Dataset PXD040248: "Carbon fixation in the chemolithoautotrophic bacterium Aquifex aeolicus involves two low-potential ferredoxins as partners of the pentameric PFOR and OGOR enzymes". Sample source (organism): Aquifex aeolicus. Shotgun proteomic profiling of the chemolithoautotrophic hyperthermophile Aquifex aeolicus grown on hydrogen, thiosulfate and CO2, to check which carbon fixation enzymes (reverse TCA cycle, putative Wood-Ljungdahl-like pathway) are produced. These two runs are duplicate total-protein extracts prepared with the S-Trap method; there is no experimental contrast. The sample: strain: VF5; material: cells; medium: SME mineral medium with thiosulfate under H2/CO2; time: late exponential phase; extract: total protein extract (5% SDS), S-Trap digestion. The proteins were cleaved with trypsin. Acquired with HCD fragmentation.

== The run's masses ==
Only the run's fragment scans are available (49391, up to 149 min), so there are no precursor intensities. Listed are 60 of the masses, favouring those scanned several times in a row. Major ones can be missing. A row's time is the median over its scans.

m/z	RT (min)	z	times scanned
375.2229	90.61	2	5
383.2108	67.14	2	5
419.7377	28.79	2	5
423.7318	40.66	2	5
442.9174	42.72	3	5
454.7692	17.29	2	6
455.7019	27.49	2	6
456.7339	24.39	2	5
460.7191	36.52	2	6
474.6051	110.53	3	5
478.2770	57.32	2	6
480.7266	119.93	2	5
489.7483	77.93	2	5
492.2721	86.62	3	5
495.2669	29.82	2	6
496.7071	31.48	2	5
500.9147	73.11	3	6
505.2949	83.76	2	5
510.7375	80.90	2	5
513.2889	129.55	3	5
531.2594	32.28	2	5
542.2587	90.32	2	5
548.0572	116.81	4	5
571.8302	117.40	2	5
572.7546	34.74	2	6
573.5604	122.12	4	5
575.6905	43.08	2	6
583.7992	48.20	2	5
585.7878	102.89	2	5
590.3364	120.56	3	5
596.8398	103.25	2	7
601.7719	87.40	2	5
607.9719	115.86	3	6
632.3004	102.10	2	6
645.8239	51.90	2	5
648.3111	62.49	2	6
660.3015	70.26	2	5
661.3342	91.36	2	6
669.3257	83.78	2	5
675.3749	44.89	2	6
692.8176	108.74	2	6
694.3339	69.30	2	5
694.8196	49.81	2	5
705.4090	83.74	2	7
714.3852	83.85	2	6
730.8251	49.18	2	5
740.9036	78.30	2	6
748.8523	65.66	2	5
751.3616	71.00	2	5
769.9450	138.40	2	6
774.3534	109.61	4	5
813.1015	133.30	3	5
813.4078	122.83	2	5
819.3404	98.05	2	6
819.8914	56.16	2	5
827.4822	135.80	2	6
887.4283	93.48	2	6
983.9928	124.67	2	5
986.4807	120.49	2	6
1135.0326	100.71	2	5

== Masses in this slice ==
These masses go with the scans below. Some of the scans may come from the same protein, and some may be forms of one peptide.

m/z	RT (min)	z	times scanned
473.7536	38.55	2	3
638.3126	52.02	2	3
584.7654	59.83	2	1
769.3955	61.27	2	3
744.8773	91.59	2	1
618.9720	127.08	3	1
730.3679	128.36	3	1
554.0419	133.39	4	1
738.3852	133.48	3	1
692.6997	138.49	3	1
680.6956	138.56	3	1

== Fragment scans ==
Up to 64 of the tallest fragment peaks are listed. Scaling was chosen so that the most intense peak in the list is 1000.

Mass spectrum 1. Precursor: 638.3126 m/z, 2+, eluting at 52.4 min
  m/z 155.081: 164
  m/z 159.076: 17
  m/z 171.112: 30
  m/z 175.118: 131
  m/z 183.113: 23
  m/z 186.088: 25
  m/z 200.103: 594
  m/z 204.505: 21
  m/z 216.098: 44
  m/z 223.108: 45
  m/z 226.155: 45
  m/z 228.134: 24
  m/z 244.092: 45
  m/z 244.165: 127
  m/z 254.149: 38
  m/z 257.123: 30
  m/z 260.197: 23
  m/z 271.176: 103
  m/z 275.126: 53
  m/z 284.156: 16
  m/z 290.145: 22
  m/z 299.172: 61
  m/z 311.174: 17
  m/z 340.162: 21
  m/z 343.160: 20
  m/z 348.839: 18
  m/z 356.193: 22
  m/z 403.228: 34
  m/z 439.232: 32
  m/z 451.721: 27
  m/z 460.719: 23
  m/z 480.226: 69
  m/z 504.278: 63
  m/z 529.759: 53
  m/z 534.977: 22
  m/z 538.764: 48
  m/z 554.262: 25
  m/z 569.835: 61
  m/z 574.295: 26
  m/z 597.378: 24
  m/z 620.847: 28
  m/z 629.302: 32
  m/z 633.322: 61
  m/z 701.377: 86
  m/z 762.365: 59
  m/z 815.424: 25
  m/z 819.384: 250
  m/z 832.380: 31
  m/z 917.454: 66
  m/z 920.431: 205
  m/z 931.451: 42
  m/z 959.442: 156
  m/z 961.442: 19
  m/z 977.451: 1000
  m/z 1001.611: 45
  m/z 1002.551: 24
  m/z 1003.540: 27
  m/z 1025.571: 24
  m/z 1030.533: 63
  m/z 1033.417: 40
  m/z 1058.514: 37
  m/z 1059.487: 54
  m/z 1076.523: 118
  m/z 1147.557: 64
Match: NEIAETNTLDR (prob. 0.90)
Source protein: Cyclic nucleotide binding protein (aq_2107, O67874)
Peak assignments: 175.12 [y1], 216.10 [a2], 244.09 [b2], 290.15 [y2], 403.23 [y3], 504.28 [y4], 629.30 [precursor-H2O(2+)]

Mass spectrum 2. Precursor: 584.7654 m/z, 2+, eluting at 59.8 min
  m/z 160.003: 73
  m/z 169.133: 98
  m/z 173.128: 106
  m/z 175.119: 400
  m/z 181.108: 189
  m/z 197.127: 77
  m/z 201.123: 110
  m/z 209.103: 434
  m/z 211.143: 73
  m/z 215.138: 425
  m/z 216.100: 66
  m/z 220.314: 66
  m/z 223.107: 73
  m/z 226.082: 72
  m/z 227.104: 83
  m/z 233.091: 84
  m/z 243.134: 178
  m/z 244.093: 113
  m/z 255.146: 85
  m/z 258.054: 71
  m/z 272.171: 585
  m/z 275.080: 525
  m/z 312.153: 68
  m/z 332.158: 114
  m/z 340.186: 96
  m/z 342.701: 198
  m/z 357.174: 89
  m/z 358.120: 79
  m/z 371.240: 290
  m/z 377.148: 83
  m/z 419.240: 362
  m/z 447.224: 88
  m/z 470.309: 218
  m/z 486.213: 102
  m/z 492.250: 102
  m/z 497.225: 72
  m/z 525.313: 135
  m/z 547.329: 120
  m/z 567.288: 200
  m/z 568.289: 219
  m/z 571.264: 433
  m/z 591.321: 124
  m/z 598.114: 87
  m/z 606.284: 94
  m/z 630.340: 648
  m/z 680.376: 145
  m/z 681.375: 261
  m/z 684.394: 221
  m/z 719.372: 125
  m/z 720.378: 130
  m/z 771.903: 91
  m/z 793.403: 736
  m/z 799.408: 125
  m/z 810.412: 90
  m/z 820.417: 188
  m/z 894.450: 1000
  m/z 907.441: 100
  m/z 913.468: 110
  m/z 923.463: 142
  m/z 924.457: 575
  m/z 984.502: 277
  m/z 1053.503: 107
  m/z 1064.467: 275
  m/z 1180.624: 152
Match: NC(+57.02)TYC(+57.02)VVPR (prob. 0.99)
Source protein: tRNA-2-methylthio-N(6)-dimethylallyladenosine synthase (miaB, O66638)
Peak assignments: 175.12 [y1], 255.15 [y2-NH3], 258.05 [b2-NH3], 272.17 [y2], 275.08 [b2], 358.12 [b3-H2O], 371.24 [y3], 470.31 [y4], 630.34 [y5], 793.40 [y6], 894.45 [y7]

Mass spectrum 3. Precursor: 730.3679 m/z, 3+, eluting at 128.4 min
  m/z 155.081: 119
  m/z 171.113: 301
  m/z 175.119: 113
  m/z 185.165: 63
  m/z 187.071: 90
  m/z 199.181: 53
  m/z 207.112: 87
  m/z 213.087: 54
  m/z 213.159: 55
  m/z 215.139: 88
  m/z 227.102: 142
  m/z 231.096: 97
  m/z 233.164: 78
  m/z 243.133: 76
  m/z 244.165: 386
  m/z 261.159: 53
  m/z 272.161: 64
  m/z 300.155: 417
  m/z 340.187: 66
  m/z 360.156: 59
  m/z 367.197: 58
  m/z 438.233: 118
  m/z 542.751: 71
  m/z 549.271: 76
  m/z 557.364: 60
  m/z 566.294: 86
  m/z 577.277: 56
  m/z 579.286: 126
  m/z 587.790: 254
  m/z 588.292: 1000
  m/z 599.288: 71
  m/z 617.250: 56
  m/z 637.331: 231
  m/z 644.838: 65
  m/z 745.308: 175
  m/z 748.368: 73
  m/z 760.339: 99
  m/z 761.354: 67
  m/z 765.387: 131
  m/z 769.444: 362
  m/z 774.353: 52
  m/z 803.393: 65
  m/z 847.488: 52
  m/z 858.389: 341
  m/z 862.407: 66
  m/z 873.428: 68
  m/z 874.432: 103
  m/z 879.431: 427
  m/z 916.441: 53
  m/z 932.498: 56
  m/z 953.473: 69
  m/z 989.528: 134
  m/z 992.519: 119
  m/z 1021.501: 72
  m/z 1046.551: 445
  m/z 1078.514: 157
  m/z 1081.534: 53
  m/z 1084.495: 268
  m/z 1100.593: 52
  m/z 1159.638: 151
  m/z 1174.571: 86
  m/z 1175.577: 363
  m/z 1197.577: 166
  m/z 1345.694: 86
Match: SFNMHQLPELINQAQAGYK (prob. 0.99)
Source protein: tRNA-2-methylthio-N(6)-dimethylallyladenosine synthase (miaB, O66638)
Peak assignments: 207.11 [a2], 340.19 [LPE internal], 367.20 [y3], 438.23 [y4], 542.75 [b9(2+)], 549.27 [y5-NH3], 566.29 [y5], 599.29 [b10(2+)], 617.25 [b5], 637.33 [y6], 745.31 [b6], 748.37 [y7-NH3], 765.39 [y7], 803.39 [b14-H2O(2+)], 858.39 [b7], 862.41 [y8-NH3], 879.43 [y8], 992.52 [y9], 1084.50 [b9], 1197.58 [b10]

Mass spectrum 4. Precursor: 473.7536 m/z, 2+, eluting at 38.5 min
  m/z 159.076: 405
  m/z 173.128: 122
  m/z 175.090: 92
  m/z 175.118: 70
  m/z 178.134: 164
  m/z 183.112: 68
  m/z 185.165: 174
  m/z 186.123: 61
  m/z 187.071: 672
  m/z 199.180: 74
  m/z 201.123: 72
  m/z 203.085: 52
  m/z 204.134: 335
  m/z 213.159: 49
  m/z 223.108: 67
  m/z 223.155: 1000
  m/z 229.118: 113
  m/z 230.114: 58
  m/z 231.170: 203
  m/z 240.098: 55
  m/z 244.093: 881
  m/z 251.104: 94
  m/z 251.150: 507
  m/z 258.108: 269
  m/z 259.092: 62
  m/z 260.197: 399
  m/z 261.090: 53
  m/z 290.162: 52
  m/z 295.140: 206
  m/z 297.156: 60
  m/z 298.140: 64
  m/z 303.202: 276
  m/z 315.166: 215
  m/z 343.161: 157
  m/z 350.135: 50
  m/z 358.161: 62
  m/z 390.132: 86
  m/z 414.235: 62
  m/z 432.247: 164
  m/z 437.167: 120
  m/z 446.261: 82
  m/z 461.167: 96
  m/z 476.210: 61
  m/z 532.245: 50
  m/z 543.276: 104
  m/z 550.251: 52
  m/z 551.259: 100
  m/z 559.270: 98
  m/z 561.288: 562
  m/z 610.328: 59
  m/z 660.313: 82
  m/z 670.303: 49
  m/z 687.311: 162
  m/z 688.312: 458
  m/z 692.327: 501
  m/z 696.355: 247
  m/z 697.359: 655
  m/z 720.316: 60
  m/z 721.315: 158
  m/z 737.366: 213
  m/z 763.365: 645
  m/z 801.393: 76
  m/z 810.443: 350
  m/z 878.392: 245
Match: HISYGEIK (prob. 0.90)
Source protein: DUF2267 domain-containing protein (aq_888, O67038)
Peak assignments: 223.16 [a2], 251.15 [b2], 260.20 [y2], 446.26 [y4], 687.31 [b6], 696.36 [y6]

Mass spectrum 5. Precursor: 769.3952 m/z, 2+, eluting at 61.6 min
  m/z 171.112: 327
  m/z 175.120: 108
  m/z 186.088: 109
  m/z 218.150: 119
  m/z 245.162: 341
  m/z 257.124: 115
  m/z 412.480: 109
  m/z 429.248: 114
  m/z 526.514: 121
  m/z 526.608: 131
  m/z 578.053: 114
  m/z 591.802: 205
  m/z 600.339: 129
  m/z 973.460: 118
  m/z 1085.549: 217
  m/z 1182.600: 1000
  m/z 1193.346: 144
Match: not identified

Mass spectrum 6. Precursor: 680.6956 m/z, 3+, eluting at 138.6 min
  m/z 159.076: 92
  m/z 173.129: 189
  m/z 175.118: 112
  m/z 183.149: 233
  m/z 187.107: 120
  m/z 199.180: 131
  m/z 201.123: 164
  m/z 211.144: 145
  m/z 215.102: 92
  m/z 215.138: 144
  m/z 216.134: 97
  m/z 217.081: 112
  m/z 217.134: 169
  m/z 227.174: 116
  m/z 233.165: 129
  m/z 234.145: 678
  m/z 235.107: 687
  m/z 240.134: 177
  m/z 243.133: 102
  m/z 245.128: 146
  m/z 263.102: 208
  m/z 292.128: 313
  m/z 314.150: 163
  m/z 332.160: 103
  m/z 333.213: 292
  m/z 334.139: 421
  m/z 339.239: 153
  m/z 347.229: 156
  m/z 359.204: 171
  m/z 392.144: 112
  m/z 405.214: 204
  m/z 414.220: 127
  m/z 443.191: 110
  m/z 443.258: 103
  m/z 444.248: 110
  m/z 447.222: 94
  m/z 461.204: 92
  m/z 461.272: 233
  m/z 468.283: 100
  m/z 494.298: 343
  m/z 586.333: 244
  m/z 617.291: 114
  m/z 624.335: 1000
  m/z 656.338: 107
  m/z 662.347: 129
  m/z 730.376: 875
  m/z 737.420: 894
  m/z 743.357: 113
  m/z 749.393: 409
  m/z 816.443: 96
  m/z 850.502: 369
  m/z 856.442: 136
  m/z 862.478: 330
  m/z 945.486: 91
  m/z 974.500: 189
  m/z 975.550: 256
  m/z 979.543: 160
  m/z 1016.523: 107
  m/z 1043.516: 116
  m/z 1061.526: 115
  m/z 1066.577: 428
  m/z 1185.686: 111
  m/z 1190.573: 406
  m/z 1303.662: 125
Match: DFEKPIPFSELLYQVSK (prob. 0.99)
Source protein: tRNA-2-methylthio-N(6)-dimethylallyladenosine synthase (miaB, O66638)
Peak assignments: 183.15 [PI-CO internal], 187.11 [VS internal], 199.18 [LL-CO internal], 211.14 [PI internal], 215.14 [EL-CO internal], 216.13 [y2-H2O], 217.08 [SE internal], 217.13 [PF-CO internal], 227.17 [LL internal], 234.15 [y2], 235.11 [a2], 243.13 [EL internal], 245.13 [PF internal], 263.10 [b2], 292.13 [YQ internal], 314.15 [PFS-H2O internal], 332.16 [PFS internal], 333.21 [y3], 339.24 [KPI internal], 392.14 [b3], 405.21 [b7-H2O(2+)], 414.22 [b7(2+)], 443.26 [y4-H2O], 444.25 [y4-NH3], 461.20 [PFSE internal], 461.27 [y4], 468.28 [EKPI internal], 617.29 [b5], 624.34 [y5], 730.38 [b6], 737.42 [y6], 850.50 [y7], 974.50 [b8], 979.54 [y8], 1043.52 [b9-H2O], 1061.53 [b9], 1066.58 [y9], 1190.57 [b10], 1303.66 [b11]
Likely also present: TVAQEVDIPIIIYNIPSR (3+, m/z 681.05): 175.12 [y1], 201.12 [b2], 359.20 [y3], 586.33 [y5], 743.36 [b7], 749.39 [y6], 856.44 [b8], 862.48 [y7]

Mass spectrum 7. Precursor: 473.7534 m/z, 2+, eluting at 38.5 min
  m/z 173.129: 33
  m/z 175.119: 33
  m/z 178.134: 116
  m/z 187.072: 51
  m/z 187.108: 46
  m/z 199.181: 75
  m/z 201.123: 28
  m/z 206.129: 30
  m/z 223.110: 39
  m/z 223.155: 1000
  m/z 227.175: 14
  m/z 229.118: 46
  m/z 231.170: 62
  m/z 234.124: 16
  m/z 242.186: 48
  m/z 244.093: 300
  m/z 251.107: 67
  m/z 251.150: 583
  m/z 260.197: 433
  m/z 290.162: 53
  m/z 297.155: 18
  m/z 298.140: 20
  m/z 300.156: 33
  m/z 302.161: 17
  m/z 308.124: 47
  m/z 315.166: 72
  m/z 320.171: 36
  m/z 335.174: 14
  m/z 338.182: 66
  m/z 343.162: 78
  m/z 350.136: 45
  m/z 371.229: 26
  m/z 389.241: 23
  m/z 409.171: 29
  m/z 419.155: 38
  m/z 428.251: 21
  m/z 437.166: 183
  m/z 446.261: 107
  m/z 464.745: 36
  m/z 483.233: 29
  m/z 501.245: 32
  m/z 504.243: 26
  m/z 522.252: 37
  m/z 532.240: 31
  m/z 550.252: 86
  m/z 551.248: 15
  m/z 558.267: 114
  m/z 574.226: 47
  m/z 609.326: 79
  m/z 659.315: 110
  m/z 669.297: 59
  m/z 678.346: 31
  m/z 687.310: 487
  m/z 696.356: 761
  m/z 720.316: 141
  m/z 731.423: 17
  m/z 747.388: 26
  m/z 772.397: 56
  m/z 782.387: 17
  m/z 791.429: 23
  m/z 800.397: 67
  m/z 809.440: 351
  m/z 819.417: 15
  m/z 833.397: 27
The same precursor as scan 4 and at about the same time. Recurring here: scan 4's b2, b6, y2, y4 and y6.
Match: HISYGEIK (prob. 0.99)
Source protein: DUF2267 domain-containing protein (aq_888, O67038)
Peak assignments: 173.13 [IS-CO internal], 187.07 [GE internal], 201.12 [IS internal], 223.16 [a2], 242.19 [y2-H2O], 251.15 [b2], 260.20 [y2], 300.16 [GEI internal], 308.12 [SYG internal], 320.17 [b3-H2O], 338.18 [b3], 350.14 [YGE internal], 371.23 [y3-H2O], 389.24 [y3], 428.25 [y4-H2O], 437.17 [SYGE internal], 446.26 [y4], 464.75 [precursor-H2O(2+)], 483.23 [b4-H2O], 501.25 [b4], 558.27 [b5], 609.33 [y5], 659.32 [a6], 669.30 [b6-H2O], 678.35 [y6-H2O], 687.31 [b6], 696.36 [y6], 772.40 [a7], 782.39 [b7-H2O], 791.43 [y7-H2O], 800.40 [b7], 809.44 [y7]

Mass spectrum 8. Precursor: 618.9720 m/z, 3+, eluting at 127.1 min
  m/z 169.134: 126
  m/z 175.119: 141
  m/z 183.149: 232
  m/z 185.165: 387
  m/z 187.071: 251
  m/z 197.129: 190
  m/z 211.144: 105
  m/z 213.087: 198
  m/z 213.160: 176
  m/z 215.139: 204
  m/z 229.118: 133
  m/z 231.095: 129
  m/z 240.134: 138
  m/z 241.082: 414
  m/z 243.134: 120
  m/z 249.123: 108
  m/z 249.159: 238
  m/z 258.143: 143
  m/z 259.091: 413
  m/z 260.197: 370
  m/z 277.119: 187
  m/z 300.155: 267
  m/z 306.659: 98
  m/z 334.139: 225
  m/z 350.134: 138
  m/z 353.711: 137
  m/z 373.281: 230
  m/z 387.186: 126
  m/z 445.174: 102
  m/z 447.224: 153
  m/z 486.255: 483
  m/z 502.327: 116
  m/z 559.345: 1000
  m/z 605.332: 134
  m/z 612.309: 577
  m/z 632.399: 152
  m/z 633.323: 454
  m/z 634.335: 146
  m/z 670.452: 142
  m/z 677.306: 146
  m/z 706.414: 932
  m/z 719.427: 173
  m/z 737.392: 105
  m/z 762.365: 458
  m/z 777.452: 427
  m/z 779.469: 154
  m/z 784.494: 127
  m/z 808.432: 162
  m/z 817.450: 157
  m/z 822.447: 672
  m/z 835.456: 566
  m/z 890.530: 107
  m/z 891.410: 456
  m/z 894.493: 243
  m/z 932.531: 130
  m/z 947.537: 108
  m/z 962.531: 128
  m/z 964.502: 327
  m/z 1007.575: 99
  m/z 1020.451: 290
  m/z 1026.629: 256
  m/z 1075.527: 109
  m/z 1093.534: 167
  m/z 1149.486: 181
Match: KEEVFEEEEFGELLK (prob. 0.99)
Source protein: Uncharacterized protein aq_473 (aq_473, O66771)
Peak assignments: 187.07 [GE internal], 215.14 [EL-CO internal], 229.12 [EV internal], 240.13 [b2-H2O], 241.08 [EE-H2O internal], 243.13 [EL internal], 249.12 [FE-CO internal], 258.14 [b2], 259.09 [EE internal], 260.20 [y2], 277.12 [FE internal], 300.16 [GEL internal], 334.14 [EFG internal], 353.71 [y6(2+)], 373.28 [y3], 387.19 [b3], 447.22 [FGEL internal], 486.26 [b4], 502.33 [y4], 559.35 [y5], 605.33 [a5], 633.32 [b5], 706.41 [y6], 762.37 [b6], 817.45 [y7-H2O], 835.46 [y7], 891.41 [b7], 964.50 [y8], 1020.45 [b8], 1075.53 [y9-H2O], 1093.53 [y9], 1149.49 [b9]
Likely also present: ETLDFALSTLK (2+, m/z 619.34): 632.40 [y6], 779.47 [y7], 894.49 [y8], 1007.58 [y9]

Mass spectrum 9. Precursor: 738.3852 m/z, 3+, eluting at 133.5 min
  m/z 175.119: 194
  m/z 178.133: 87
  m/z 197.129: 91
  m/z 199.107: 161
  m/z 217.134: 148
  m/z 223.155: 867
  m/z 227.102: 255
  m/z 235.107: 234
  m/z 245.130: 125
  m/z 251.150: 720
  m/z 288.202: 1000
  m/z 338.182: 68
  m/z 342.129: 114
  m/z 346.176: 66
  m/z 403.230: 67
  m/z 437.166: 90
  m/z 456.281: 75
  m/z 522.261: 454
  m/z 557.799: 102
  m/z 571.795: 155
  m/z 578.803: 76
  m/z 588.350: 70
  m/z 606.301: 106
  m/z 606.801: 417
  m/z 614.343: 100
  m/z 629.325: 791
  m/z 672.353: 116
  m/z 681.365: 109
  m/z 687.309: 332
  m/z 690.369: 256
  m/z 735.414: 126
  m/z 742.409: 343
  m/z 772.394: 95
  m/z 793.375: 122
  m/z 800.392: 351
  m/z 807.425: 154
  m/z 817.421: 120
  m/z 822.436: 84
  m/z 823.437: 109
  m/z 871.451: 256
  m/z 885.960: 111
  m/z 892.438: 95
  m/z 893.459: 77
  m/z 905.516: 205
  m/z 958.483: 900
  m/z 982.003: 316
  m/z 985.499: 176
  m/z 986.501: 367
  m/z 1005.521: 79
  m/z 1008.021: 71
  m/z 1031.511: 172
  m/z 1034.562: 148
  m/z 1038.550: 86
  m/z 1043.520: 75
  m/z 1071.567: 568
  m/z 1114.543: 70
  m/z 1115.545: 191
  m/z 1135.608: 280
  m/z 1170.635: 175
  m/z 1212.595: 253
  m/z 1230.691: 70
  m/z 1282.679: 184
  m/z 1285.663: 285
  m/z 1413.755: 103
Compared with scan 7, the neutral mass is about 1266.64 Da heavier. Shared peaks include that scan's b2, b3, b6 and b7.
Match: HISYGEIKDVLSELPEDIR (prob. 0.99)
Source protein: DUF2267 domain-containing protein (aq_888, O67038)
Peak assignments: 175.12 [y1], 199.11 [PE-CO internal], 223.16 [a2], 227.10 [PE internal], 251.15 [b2], 288.20 [y2], 338.18 [b3], 342.13 [PED internal], 403.23 [y3], 437.17 [SYGE internal], 456.28 [IKDV internal], 522.26 [b9(2+)], 571.80 [b10(2+)], 629.33 [y5], 687.31 [b6], 742.41 [y6], 772.39 [a7], 800.39 [b7], 871.45 [y7], 958.48 [y8], 982.00 [y17(2+)], 1038.55 [y18(2+)], 1043.52 [b9], 1071.57 [y9], 1170.64 [y10], 1285.66 [y11], 1413.76 [y12]

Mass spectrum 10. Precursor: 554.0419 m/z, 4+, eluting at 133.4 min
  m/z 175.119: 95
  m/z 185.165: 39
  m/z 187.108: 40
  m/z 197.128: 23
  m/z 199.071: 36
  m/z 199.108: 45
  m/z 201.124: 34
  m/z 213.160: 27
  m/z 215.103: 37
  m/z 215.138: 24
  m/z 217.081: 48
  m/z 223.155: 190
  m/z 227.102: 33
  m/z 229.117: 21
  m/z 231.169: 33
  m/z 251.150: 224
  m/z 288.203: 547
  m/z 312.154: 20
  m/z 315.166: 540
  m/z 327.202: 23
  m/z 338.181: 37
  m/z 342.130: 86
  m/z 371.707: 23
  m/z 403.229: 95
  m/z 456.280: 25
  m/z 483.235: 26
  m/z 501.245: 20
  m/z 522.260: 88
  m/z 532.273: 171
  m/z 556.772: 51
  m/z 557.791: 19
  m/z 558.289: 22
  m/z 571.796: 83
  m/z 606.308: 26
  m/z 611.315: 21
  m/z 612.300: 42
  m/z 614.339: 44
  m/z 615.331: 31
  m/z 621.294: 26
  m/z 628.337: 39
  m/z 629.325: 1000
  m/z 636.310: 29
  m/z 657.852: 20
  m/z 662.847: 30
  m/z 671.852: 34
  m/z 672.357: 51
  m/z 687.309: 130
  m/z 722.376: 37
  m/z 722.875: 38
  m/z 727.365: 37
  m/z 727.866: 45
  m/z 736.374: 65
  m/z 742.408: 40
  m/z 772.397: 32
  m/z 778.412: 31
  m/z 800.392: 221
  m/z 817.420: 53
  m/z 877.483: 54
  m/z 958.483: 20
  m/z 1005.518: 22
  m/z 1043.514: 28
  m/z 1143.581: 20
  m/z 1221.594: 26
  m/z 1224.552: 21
The same neutral mass as scan 9, at another charge and at about the same time. The peaks in common include that scan's b9(2+), b10(2+), y1, y2, y3, y5, y6 and y8.
Match: HISYGEIKDVLSELPEDIR (prob. 0.99)
Source protein: DUF2267 domain-containing protein (aq_888, O67038)
Peak assignments: 175.12 [y1], 185.17 [VL-CO internal], 187.11 [DV-CO internal], 199.07 [SE-H2O internal], 199.11 [PE-CO internal], 201.12 [IS internal], 213.16 [VL internal], 215.10 [DV internal], 217.08 [SE internal], 223.16 [a2], 227.10 [PE internal], 229.12 [DI internal], 251.15 [b2], 288.20 [y2], 315.17 [y5(2+)], 338.18 [b3], 342.13 [PED internal], 371.71 [y6(2+)], 403.23 [y3], 456.28 [IKDV internal], 483.24 [b4-H2O], 501.25 [b4], 522.26 [b9(2+)], 532.27 [y4], 571.80 [b10(2+)], 611.32 [y5-H2O], 612.30 [y5-NH3], 628.34 [b11(2+)], 629.33 [y5], 662.85 [b12-H2O(2+)], 671.85 [b12(2+)], 672.36 [b12(2+) isotope], 687.31 [b6], 727.37 [b13-H2O(2+)], 727.87 [b13-NH3(2+)], 736.37 [b13(2+)], 742.41 [y6], 772.40 [a7], 800.39 [b7], 958.48 [y8], 1043.51 [b9]

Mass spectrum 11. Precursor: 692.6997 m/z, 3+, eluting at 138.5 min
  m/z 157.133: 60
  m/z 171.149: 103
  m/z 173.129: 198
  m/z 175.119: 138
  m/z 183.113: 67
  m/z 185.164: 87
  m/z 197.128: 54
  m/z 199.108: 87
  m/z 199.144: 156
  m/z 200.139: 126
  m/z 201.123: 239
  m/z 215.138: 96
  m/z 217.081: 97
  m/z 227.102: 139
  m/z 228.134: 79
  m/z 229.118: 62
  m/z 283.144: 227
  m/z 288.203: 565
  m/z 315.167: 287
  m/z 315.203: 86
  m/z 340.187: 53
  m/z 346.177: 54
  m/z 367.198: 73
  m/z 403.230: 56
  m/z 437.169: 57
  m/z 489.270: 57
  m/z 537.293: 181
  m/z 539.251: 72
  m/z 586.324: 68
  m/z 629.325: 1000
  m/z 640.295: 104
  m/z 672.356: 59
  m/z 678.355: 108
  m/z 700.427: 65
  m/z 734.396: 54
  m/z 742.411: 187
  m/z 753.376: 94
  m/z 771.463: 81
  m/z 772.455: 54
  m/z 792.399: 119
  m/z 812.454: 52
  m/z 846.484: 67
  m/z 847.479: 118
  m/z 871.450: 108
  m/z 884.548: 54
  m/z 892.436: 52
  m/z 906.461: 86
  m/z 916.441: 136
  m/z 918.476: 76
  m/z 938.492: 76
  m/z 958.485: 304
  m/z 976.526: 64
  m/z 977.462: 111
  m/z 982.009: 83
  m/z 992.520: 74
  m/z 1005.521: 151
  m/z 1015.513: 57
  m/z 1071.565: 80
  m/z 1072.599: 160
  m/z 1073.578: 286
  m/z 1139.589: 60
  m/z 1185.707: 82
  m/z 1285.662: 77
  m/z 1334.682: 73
Compared with scan 9, this peptide measures about 137.06 Da lighter. The peaks in common include that scan's y3, y5, y6, y7, y8, y9, y11 and y17(2+). Moved by the same mass: that scan's b3 to 201.12 (b2 here), b9 to 906.46 (b8 here).
Match: ISYGEIKDVLSELPEDIR (prob. 0.99)
Source protein: DUF2267 domain-containing protein (aq_888, O67038)
Peak assignments: 173.13 [a2], 175.12 [y1], 183.11 [b2-H2O], 199.11 [PE-CO internal], 201.12 [b2], 217.08 [SE internal], 227.10 [PE internal], 229.12 [DI internal], 288.20 [y2], 315.17 [y5(2+)], 340.19 [ELP internal], 346.18 [b3-H2O], 403.23 [y3], 437.17 [SYGE internal], 629.33 [y5], 742.41 [y6], 871.45 [y7], 906.46 [b8], 938.49 [y16(2+)], 958.49 [y8], 982.01 [y17(2+)], 1005.52 [b9], 1071.57 [y9], 1285.66 [y11], 1334.68 [b12]

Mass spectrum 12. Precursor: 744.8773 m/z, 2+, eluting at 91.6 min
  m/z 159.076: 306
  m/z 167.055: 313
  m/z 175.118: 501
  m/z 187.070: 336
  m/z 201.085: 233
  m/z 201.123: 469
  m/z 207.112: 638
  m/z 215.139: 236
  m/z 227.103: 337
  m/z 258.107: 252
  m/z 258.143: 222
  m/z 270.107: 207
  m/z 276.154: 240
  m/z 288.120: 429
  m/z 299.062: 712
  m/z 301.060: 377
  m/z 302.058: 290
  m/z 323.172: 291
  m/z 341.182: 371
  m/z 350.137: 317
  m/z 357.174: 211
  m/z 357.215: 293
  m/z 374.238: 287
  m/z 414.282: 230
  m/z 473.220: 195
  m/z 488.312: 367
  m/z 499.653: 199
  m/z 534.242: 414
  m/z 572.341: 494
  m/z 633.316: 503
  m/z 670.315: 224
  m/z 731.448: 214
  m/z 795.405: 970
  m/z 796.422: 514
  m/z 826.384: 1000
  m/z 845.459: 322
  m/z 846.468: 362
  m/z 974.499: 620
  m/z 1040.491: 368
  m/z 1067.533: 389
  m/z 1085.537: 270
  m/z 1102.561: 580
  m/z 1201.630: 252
Match: EGTVQEVLVEEEK (prob. 0.99)
Source protein: tRNA-2-methylthio-N(6)-dimethylallyladenosine synthase (miaB, O66638)
Peak assignments: 159.08 [a2], 187.07 [b2], 258.14 [y2-H2O], 270.11 [b3-H2O], 276.15 [y2], 288.12 [b3], 357.17 [VQE internal], 534.24 [y4], 633.32 [y5], 845.46 [y7], 974.50 [y8], 1067.53 [b10-NH3], 1085.54 [y9-NH3], 1102.56 [y9], 1201.63 [y10]

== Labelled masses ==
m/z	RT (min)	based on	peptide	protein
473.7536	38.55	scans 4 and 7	HISYGEIK	DUF2267 domain-containing protein (O67038)
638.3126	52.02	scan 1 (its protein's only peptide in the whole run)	NEIAETNTLDR	Cyclic nucleotide binding protein (O67874) (rests on one peptide)
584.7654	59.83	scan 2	NC(+57.02)TYC(+57.02)VVPR	miaB
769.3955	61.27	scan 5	unlabelled	-
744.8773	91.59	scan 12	EGTVQEVLVEEEK	miaB
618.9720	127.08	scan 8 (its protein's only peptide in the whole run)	KEEVFEEEEFGELLK	aq_473 (rests on one peptide)
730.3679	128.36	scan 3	SFNMHQLPELINQAQAGYK	miaB
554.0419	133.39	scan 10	HISYGEIKDVLSELPEDIR	DUF2267 domain-containing protein (O67038)
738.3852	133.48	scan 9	HISYGEIKDVLSELPEDIR	DUF2267 domain-containing protein (O67038)
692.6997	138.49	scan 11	ISYGEIKDVLSELPEDIR	DUF2267 domain-containing protein (O67038)
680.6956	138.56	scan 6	DFEKPIPFSELLYQVSK	miaB

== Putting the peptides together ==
- Scans 2, 3, 6 and 12: 4 peptides of tRNA-2-methylthio-N(6)-dimethylallyladenosine synthase (miaB, O66638). These scans cover residues 104-122, 161-169, 210-226 and 380-392 of its 440 residues.
- Scans 4, 7, 9, 10 and 11: 3 peptides of DUF2267 domain-containing protein (aq_888, O67038). These scans cover residues 124-142 of its 148 residues.